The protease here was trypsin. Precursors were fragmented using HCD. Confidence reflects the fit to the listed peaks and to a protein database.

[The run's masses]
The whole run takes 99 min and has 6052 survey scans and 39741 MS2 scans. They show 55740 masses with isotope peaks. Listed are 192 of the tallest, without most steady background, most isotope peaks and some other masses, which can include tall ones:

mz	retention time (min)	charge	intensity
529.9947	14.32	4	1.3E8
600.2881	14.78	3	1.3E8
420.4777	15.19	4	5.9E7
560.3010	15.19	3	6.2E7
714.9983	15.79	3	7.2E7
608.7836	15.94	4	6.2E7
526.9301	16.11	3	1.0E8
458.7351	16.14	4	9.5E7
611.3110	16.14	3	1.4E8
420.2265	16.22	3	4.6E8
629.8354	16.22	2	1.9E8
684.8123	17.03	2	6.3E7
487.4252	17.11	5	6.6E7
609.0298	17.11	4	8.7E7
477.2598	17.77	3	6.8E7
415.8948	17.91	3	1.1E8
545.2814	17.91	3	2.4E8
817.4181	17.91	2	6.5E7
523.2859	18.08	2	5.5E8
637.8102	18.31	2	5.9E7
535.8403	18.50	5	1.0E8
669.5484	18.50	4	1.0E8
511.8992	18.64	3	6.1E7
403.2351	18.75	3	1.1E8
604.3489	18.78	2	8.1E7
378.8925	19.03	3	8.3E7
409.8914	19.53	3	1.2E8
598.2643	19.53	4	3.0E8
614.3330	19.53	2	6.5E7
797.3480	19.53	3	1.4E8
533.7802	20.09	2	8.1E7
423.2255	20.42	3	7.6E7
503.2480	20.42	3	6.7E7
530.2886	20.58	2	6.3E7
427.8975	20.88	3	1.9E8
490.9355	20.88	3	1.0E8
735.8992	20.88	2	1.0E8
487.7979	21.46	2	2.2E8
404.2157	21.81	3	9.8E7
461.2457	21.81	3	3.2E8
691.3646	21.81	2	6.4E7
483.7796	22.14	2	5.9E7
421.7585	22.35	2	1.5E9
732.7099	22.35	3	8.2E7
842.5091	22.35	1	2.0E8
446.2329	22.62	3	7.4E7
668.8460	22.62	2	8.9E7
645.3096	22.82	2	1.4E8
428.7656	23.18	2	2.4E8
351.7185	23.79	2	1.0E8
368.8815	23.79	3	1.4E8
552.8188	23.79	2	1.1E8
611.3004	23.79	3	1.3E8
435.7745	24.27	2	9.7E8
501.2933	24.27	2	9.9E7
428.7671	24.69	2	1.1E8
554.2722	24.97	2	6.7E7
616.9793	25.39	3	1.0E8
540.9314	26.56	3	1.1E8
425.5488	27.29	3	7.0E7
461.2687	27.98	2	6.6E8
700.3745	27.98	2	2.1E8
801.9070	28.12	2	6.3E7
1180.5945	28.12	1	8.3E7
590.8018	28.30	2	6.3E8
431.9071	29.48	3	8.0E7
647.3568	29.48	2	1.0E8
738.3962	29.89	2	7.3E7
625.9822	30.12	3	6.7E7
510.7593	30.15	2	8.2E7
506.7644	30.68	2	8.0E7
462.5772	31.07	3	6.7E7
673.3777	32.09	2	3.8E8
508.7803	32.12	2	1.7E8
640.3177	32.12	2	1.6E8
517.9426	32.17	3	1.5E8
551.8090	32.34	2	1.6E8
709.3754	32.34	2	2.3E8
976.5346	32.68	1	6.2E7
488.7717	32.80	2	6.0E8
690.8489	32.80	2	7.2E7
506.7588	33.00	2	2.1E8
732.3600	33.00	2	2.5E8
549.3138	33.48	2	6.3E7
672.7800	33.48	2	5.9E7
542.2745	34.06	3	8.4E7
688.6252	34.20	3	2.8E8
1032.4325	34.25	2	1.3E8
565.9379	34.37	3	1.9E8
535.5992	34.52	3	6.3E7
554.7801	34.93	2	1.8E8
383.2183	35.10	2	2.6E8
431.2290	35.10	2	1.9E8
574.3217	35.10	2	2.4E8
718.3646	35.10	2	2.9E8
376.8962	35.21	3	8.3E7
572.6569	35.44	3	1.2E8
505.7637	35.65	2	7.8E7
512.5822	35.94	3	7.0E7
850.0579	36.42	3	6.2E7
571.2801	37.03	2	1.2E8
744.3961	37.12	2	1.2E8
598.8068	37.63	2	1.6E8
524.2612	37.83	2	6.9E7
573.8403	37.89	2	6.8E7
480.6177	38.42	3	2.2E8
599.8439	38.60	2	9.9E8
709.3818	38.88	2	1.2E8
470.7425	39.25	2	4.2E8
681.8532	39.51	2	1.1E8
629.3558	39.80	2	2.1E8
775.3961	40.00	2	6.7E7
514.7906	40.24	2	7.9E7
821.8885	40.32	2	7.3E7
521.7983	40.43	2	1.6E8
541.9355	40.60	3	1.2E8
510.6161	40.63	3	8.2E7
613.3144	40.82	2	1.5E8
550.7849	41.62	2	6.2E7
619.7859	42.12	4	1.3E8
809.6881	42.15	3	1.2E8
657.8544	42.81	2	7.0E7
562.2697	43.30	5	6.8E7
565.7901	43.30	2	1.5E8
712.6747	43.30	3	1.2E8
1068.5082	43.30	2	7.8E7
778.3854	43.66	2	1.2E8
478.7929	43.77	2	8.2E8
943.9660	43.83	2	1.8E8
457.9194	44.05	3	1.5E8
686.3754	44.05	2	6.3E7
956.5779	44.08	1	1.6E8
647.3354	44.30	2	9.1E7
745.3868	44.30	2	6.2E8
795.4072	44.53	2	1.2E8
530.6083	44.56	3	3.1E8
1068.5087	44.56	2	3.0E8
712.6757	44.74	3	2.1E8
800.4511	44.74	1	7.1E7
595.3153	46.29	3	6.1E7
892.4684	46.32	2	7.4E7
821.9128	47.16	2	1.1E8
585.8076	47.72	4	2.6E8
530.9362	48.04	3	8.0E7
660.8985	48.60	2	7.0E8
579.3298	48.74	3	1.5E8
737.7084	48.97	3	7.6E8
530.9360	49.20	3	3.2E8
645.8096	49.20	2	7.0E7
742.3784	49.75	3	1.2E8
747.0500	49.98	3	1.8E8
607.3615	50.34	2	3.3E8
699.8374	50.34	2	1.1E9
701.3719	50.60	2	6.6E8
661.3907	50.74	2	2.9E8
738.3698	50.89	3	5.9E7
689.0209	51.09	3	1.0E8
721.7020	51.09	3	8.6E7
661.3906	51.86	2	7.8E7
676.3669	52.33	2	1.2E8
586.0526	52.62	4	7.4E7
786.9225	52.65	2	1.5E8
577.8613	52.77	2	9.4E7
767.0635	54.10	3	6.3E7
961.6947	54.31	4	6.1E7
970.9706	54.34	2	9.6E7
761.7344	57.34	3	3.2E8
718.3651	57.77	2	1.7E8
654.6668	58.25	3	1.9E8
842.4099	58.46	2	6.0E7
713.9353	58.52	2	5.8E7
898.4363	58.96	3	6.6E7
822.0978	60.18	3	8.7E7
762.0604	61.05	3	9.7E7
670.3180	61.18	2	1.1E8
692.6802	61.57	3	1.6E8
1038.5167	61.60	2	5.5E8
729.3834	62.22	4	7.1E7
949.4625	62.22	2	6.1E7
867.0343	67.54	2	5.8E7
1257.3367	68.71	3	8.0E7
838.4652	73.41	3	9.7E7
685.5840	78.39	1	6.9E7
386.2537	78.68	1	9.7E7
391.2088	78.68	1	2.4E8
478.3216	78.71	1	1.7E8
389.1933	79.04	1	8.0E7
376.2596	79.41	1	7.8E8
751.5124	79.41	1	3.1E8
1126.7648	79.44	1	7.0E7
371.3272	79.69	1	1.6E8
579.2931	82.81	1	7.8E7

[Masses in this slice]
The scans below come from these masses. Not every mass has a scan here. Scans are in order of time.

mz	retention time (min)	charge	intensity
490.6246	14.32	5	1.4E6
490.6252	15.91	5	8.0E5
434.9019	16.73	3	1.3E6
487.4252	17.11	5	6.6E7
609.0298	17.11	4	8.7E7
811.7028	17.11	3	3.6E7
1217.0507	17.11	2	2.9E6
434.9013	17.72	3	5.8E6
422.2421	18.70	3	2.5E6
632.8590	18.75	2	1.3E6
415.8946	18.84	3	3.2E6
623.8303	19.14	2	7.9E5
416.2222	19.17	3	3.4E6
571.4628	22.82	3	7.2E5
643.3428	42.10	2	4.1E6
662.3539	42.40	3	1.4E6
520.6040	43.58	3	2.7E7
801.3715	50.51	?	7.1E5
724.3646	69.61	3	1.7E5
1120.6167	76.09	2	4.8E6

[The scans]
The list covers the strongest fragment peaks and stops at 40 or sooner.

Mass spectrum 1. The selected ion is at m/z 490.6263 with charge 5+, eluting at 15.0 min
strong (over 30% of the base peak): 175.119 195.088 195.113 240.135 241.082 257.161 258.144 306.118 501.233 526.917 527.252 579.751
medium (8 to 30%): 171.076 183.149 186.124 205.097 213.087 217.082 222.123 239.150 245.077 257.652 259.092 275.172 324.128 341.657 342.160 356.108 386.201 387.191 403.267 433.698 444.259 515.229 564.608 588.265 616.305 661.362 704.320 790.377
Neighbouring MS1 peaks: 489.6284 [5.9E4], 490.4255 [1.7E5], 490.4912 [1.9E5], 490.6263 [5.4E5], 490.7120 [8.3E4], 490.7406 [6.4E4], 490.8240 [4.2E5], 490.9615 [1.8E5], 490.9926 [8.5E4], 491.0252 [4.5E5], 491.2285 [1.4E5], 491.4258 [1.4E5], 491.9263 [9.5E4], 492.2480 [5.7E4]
Explained peaks: 275.17 y2, 403.27 y3, 195.09 b2, 324.13 b3, 341.66 b5++, 433.70 b7++, 515.23 b8++, 579.75 b9++, 257.16 y2-H2O, 258.14 y2-NH3, 257.65 y4-H2O++, 387.19 y6-NH3++, 306.12 b3-H2O, 386.20 int EKQ
Candidates: {"HGEW(ox)RPSYEKEEDEEEKQK": "70%"}

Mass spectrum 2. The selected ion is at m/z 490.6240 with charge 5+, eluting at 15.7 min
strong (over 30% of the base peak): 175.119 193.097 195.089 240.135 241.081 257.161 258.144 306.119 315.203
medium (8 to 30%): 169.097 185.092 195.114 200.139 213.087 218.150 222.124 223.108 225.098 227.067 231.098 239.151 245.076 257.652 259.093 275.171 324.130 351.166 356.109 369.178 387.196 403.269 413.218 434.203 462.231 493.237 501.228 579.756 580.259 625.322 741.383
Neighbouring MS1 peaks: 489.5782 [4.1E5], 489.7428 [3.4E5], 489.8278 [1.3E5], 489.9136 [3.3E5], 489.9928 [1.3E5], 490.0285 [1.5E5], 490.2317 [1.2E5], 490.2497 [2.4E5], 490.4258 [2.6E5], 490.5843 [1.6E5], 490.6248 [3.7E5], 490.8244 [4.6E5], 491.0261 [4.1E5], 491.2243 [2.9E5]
Explained peaks: 275.17 y2, 403.27 y3, 195.09 b2, 324.13 b3, 579.76 b9++, 257.16 y2-H2O, 258.14 y2-NH3, 257.65 y4-H2O++, 387.20 y6-NH3++, 306.12 b3-H2O, 580.26 b9++ 13C
Candidates: {"HGEW(ox)RPSYEKEEDEEEKQK": "35%"}

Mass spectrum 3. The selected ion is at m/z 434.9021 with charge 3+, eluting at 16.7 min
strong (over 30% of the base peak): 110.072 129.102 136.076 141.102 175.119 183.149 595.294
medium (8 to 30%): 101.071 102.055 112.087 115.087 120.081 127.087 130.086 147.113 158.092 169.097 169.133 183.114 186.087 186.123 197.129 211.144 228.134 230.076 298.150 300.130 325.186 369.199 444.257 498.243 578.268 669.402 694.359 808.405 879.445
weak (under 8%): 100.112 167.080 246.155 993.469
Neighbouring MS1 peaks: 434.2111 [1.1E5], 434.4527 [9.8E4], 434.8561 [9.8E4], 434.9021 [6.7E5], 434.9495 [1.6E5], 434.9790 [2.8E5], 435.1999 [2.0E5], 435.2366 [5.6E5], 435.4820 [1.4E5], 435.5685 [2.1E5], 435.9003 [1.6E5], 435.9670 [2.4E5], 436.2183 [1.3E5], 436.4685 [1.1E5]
Explained peaks: 175.12 y1, 369.20 y2, 498.24 y3, 595.29 y4, 298.15 y4++, 694.36 y5, 808.41 y6, 879.45 y7, 197.13 b2, 158.09 y1-NH3, 578.27 y4-NH3, 169.13 a2, 300.13 int NAN, 325.19 int PLN, 102.06 imm. E, 110.07 imm. H, 112.09 imm. R-NH3
Candidates: {"VPLNANVPEH(cam)R": "90%"}

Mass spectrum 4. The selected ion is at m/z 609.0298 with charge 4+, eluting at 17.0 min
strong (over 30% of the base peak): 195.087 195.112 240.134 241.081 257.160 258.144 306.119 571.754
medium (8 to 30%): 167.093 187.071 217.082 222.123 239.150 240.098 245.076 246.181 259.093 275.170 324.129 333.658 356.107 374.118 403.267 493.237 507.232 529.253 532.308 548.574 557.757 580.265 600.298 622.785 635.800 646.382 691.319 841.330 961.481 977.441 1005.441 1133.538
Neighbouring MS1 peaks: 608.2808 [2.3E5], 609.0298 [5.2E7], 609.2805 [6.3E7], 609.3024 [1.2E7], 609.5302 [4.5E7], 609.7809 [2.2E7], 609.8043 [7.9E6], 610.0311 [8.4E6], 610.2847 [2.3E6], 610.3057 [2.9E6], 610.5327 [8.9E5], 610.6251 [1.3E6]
Explained peaks: 275.17 y2, 403.27 y3, 532.31 y4, 195.09 b2, 324.13 b3, 333.66 b5++, 507.23 b8++, 571.75 b9++, 635.80 b10++, 548.57 b13+++, 257.16 y2-H2O, 258.14 y2-NH3, 306.12 b3-H2O, 691.32 b11-H2O++, 167.09 a2, 356.11 int EED-H2O, 374.12 int EED, 529.25 int GEWR
Candidates: {"HGEWRPSYEKEEDEEEKQK": "99%"}

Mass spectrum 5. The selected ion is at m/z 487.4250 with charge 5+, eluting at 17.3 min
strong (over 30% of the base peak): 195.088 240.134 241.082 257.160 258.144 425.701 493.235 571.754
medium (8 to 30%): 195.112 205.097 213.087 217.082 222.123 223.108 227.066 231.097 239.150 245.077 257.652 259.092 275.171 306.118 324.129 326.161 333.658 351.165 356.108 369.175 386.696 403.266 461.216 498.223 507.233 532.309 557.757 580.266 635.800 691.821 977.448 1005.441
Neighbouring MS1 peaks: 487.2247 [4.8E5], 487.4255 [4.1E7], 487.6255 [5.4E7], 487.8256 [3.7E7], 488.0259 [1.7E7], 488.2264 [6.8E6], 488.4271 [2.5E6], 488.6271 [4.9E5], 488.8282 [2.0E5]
Same neutral mass as scan 4, at another charge and at about the same time. Recurring here: that scan's b3, b5++, b8++, b9++, b10++, y2, y3 and y4.
Explained peaks: 275.17 y2, 403.27 y3, 532.31 y4, 195.09 b2, 324.13 b3, 333.66 b5++, 425.70 b7++, 507.23 b8++, 571.75 b9++, 635.80 b10++, 257.16 y2-H2O, 258.14 y2-NH3, 257.65 y4-H2O++, 386.70 y6-H2O++, 306.12 b3-H2O, 498.22 b8-H2O++, 217.08 int ED-CO, 227.07 int ED-H2O, 231.10 int EE-CO, 241.08 int EE-H2O, 245.08 int ED, 259.09 int EE
Candidates: {"HGEWRPSYEKEEDEEEKQK": "99%"}

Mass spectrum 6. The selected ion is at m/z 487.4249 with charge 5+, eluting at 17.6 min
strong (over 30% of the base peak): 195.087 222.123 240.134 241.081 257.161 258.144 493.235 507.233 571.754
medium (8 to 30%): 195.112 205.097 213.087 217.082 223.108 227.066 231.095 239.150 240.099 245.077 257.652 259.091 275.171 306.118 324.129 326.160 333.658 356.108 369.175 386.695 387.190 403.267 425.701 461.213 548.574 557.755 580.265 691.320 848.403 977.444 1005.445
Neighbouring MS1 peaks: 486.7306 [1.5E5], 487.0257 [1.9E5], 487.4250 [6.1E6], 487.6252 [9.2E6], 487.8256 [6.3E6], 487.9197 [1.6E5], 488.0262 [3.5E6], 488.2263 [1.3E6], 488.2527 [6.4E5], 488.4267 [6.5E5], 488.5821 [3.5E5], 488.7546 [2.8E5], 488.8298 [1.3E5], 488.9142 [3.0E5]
Same precursor as scan 5 and at about the same time. Shared peaks include that scan's b2, b3, b5++, b7++, b8++, b9++, y2 and y3.
Explained peaks: 275.17 y2, 403.27 y3, 195.09 b2, 324.13 b3, 333.66 b5++, 425.70 b7++, 507.23 b8++, 571.75 b9++, 548.57 b13+++, 257.16 y2-H2O, 258.14 y2-NH3, 257.65 y4-H2O++, 386.70 y6-H2O++, 387.19 y6-NH3++, 306.12 b3-H2O, 691.32 b11-H2O++, 217.08 int ED-CO, 227.07 int ED-H2O, 231.10 int EE-CO, 241.08 int EE-H2O, 245.08 int ED, 259.09 int EE
Candidates: {"HGEWRPSYEKEEDEEEKQK": "99%"}

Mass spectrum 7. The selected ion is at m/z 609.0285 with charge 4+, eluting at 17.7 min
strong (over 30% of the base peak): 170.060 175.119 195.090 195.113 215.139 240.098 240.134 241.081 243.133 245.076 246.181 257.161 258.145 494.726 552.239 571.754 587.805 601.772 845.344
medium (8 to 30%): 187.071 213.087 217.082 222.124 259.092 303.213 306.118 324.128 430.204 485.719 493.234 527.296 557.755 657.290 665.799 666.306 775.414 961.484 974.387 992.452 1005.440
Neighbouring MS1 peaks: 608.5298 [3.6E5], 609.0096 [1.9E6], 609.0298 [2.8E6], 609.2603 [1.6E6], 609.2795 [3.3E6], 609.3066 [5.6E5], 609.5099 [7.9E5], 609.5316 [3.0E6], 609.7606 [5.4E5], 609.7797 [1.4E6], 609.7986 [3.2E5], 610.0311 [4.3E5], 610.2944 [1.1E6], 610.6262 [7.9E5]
Same neutral mass as scan 6, at another charge and at about the same time. Recurring here: scan 6's b2, b3 and b9++.
Explained peaks: 195.09 b2, 324.13 b3, 666.31 b5, 571.75 b9++, 257.16 y2-H2O, 258.15 y2-NH3, 306.12 b3-H2O
Candidates: {"HGEWRPSYEKEEDEEEKQK": "60%"}

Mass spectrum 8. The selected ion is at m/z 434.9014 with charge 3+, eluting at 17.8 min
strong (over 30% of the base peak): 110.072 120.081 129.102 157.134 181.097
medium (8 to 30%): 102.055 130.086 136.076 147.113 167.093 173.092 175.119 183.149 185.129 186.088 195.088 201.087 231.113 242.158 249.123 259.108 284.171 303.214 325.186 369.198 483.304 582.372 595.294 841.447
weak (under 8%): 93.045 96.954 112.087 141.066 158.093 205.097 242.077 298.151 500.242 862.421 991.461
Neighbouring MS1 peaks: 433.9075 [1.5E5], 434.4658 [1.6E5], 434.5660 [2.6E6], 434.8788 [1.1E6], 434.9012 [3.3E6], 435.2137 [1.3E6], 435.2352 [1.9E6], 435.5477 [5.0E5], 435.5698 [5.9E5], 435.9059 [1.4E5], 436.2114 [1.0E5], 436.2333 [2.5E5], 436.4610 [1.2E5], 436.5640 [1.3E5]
Explained peaks: 175.12 y1, 369.20 y2, 595.29 y4, 298.15 y4++, 158.09 y1-NH3, 862.42 y7-NH3, 325.19 int PLN, 102.06 imm. E, 110.07 imm. H, 112.09 imm. R-NH3
Candidates: {"VPLNANVPEH(cam)R": "40%"}

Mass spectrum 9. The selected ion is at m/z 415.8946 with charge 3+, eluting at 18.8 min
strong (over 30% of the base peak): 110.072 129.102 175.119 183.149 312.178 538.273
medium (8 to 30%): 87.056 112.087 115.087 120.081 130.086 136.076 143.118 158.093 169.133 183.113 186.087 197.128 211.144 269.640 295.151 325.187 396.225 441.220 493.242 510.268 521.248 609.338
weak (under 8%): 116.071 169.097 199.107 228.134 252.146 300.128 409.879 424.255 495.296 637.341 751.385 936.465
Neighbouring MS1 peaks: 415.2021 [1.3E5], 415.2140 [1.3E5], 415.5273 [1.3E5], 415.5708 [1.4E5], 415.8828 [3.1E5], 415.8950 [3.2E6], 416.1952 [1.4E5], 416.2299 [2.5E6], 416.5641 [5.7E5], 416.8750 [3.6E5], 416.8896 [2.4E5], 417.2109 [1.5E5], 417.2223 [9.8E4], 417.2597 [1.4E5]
Relative to scan 3, the neutral mass is about 57.02 Da lighter. The peaks in common include scan 3's b2 and y1. Moved by the same mass, divided by the ion's charge: scan 3's y2 to 312.18, y3 to 441.22, y4 to 538.27, y4++ to 269.64, y5 to 637.34.
Explained peaks: 175.12 y1, 312.18 y2, 441.22 y3, 538.27 y4, 269.64 y4++, 637.34 y5, 751.39 y6, 936.47 y8, 197.13 b2, 424.26 b4, 495.30 b5, 609.34 b6, 158.09 y1-NH3, 295.15 y2-NH3, 521.25 y4-NH3, 169.13 a2, 183.15 int PL-CO, 186.09 int NA, 211.14 int PL, 228.13 int LN, 300.13 int NAN, 325.19 int PLN, 396.23 int PLNA, 510.27 int PLNAN, 87.06 imm. N, 110.07 imm. H, 112.09 imm. R-NH3
Candidates: {"VPLNANVPEHR": "99%"}

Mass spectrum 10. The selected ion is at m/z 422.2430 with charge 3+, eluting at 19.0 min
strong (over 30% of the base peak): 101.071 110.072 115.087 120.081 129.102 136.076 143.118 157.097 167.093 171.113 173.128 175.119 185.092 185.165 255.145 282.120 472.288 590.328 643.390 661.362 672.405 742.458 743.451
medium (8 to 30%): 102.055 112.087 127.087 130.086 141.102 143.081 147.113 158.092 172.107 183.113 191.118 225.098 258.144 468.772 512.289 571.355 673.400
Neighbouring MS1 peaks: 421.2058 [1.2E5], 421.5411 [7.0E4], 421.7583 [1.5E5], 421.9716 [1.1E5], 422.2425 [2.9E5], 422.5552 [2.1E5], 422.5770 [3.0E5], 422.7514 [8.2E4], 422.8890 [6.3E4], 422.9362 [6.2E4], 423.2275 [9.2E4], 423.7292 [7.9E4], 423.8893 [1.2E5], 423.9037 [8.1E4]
Explained peaks: 175.12 y1, 643.39 y5, 742.46 y6, 468.77 y7++, 512.29 y8++, 143.08 b2, 158.09 y1-NH3, 115.09 a2, 258.14 int AVS, 101.07 imm. Q, 110.07 imm. H, 112.09 imm. R-NH3
Candidates: {"AAVSH(cam)VQQVLR": "90%"}

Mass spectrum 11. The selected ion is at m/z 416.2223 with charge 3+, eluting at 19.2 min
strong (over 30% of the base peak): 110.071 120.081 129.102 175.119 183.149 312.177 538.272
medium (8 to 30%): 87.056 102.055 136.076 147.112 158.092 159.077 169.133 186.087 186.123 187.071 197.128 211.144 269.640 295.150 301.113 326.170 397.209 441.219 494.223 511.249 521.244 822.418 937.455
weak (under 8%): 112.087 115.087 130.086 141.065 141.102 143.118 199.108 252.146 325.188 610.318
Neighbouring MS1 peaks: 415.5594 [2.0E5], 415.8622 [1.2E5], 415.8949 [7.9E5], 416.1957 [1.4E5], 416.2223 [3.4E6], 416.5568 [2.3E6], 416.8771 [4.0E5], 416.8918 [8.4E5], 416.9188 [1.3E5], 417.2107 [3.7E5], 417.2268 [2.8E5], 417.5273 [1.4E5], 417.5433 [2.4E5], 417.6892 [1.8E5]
Against scan 9, this peptide measures about 0.98 Da heavier. Shared peaks include that scan's b2, y1, y2, y3, y4 and y4++. Shifted by that mass: scan 9's b6 to 610.32, y8 to 937.46.
Explained peaks: 175.12 y1, 312.18 y2, 441.22 y3, 538.27 y4, 269.64 y4++, 822.42 y7, 937.46 y8, 197.13 b2, 610.32 b6, 158.09 y1-NH3, 295.15 y2-NH3, 521.24 y4-NH3, 169.13 a2, 159.08 int N(deam)A-CO, 183.15 int PL-CO, 186.09 int AN, 187.07 int N(deam)A, 211.14 int PL, 301.11 int N(deam)AN, 326.17 int PLN(deam), 397.21 int PLN(deam)A, 511.25 int PLN(deam)AN, 87.06 imm. N, 102.06 imm. E, 110.07 imm. H, 112.09 imm. R-NH3
Candidates: {"VPLN(deam)ANVPEHR": "95%", "VPLNAN(deam)VPEHR": "5%"}
Too few site-determining ions to place the modification firmly.

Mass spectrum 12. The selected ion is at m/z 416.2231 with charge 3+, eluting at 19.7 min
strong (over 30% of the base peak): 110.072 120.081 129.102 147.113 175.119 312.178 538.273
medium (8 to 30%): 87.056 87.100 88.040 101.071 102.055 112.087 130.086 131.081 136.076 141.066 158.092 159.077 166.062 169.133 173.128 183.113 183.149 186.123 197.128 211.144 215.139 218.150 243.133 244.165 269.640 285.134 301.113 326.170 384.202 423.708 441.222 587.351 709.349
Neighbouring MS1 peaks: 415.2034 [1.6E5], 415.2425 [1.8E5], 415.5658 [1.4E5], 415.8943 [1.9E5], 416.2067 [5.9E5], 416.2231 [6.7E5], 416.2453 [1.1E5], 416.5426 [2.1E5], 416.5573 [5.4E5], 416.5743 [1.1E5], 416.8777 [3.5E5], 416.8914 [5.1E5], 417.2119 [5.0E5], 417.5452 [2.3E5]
Same precursor as scan 11 and at about the same time. Recurring here: that scan's b2, y1, y2, y3, y4 and y4++.
Explained peaks: 175.12 y1, 312.18 y2, 441.22 y3, 538.27 y4, 269.64 y4++, 197.13 b2, 158.09 y1-NH3, 169.13 a2, 183.15 int PL-CO, 211.14 int PL, 301.11 int N(deam)AN, 326.17 int PLN(deam), 87.06 imm. N, 102.06 imm. E, 110.07 imm. H, 112.09 imm. R-NH3
Candidates: {"VPLN(deam)ANVPEHR": "55%", "VPLNAN(deam)VPEHR": "40%"}
Too few site-determining ions to place the modification firmly.

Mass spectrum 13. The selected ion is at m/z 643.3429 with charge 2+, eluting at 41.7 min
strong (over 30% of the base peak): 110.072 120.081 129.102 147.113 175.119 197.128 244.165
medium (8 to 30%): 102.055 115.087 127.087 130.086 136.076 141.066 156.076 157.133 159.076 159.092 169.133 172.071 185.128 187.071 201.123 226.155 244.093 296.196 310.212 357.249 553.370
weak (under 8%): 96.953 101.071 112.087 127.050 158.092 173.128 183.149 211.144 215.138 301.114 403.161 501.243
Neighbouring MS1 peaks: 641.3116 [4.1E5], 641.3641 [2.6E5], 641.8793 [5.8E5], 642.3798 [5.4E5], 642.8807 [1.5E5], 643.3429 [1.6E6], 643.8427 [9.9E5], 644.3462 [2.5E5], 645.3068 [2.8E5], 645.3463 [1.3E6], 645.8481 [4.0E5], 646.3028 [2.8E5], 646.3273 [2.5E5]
Explained peaks: 147.11 y1, 244.17 y2, 357.25 y3, 553.37 y5, 187.07 b2, 244.09 b3, 129.10 y1-H2O, 130.09 y1-NH3, 226.16 y2-H2O, 159.08 a2, 296.20 int VPV, 301.11 int GNE, 310.21 int PVI, 102.06 imm. E, 120.08 imm. F
Candidates: {"ADGNEFVPVIPK": "99%"}

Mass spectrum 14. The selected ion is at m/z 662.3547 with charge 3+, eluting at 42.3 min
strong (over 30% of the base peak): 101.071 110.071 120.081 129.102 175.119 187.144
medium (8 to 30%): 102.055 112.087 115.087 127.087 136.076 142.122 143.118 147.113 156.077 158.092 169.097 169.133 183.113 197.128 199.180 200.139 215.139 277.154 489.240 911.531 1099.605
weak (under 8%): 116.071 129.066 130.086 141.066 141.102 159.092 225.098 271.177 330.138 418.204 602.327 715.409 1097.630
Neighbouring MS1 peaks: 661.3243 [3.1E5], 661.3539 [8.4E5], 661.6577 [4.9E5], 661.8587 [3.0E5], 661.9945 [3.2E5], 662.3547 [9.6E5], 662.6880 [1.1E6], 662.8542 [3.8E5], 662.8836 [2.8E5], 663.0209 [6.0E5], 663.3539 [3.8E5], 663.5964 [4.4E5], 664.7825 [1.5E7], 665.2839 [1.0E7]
Explained peaks: 175.12 y1, 418.20 y4, 489.24 y5, 602.33 y6, 715.41 y7, 911.53 y9, 1099.61 y11, 215.14 b2, 158.09 y1-NH3, 330.14 y3-NH3, 197.13 b2-H2O, 187.14 a2, 129.07 int AG, 225.10 int HS, 101.07 imm. Q, 110.07 imm. H, 112.09 imm. R-NH3, 120.08 imm. F
Candidates: {"TITGFQTHSTPVLLAAGDR": "90%"}

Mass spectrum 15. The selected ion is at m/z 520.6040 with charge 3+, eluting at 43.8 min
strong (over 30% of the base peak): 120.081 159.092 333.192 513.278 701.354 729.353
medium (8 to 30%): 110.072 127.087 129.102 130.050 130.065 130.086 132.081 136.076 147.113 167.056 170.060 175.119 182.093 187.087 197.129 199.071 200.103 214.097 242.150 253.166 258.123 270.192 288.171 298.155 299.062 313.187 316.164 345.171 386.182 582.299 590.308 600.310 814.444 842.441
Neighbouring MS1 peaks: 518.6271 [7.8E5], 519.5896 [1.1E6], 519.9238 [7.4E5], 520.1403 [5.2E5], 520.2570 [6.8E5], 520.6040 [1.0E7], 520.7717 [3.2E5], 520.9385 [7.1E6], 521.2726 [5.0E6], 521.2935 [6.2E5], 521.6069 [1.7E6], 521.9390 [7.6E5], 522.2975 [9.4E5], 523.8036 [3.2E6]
Explained peaks: 147.11 y1, 333.19 y2, 590.31 y4, 270.19 b2, 513.28 b4, 600.31 b5, 729.35 b6, 842.44 b7, 129.10 y1-H2O, 130.09 y1-NH3, 316.16 y2-NH3, 253.17 b2-NH3, 127.09 b2-NH3++, 582.30 b5-H2O, 701.35 a6, 814.44 a7, 200.10 int QA, 242.15 int LQ, 258.12 int AW, 313.19 int LQA, 386.18 int QAW, 159.09 imm. W
Candidates: {"LRQDSELQAWWK": "99%"}

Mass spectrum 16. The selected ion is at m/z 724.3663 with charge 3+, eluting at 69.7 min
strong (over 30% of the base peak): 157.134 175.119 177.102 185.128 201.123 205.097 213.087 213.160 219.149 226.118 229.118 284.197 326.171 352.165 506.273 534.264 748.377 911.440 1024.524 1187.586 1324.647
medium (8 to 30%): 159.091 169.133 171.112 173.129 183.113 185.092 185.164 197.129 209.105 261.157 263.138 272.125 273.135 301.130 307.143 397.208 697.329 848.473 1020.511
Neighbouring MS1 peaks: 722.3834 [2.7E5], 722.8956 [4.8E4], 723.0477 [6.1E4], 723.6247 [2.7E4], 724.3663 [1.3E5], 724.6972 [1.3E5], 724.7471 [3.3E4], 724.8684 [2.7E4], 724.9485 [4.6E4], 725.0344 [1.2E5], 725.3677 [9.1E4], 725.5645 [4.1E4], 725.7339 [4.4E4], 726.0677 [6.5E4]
Explained peaks: 175.12 y1, 748.38 y6, 911.44 y7, 1024.52 y8, 1187.59 y9, 1324.65 y10, 205.10 b2, 352.17 b3, 177.10 a2, 326.17 int PDL, 397.21 int PDLA, 534.26 int PDLAH, 697.33 int PDLAHY
Candidates: {"FGFVPDLAHYLYTNNMLR": "90%"}

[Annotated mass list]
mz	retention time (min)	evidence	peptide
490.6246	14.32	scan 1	HGEW(ox)RPSYEKEEDEEEKQK (uncertain)
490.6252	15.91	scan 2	HGEW(ox)RPSYEKEEDEEEKQK (only a guess)
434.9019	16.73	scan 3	VPLNANVPEH(cam)R
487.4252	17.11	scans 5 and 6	HGEWRPSYEKEEDEEEKQK
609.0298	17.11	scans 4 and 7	HGEWRPSYEKEEDEEEKQK
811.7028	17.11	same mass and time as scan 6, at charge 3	HGEWRPSYEKEEDEEEKQK
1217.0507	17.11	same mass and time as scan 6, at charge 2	HGEWRPSYEKEEDEEEKQK
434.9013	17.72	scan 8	VPLNANVPEH(cam)R (only a guess)
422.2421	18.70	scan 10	AAVSH(cam)VQQVLR
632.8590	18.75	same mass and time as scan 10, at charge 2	AAVSH(cam)VQQVLR
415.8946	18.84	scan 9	VPLNANVPEHR
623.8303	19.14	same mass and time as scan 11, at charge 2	VPLN(deam)ANVPEHR (site uncertain)
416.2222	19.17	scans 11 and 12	VPLN(deam)ANVPEHR (site uncertain)
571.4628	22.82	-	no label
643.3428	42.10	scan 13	ADGNEFVPVIPK
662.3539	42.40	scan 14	TITGFQTHSTPVLLAAGDR
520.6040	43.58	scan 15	LRQDSELQAWWK
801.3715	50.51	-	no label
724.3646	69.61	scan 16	FGFVPDLAHYLYTNNMLR
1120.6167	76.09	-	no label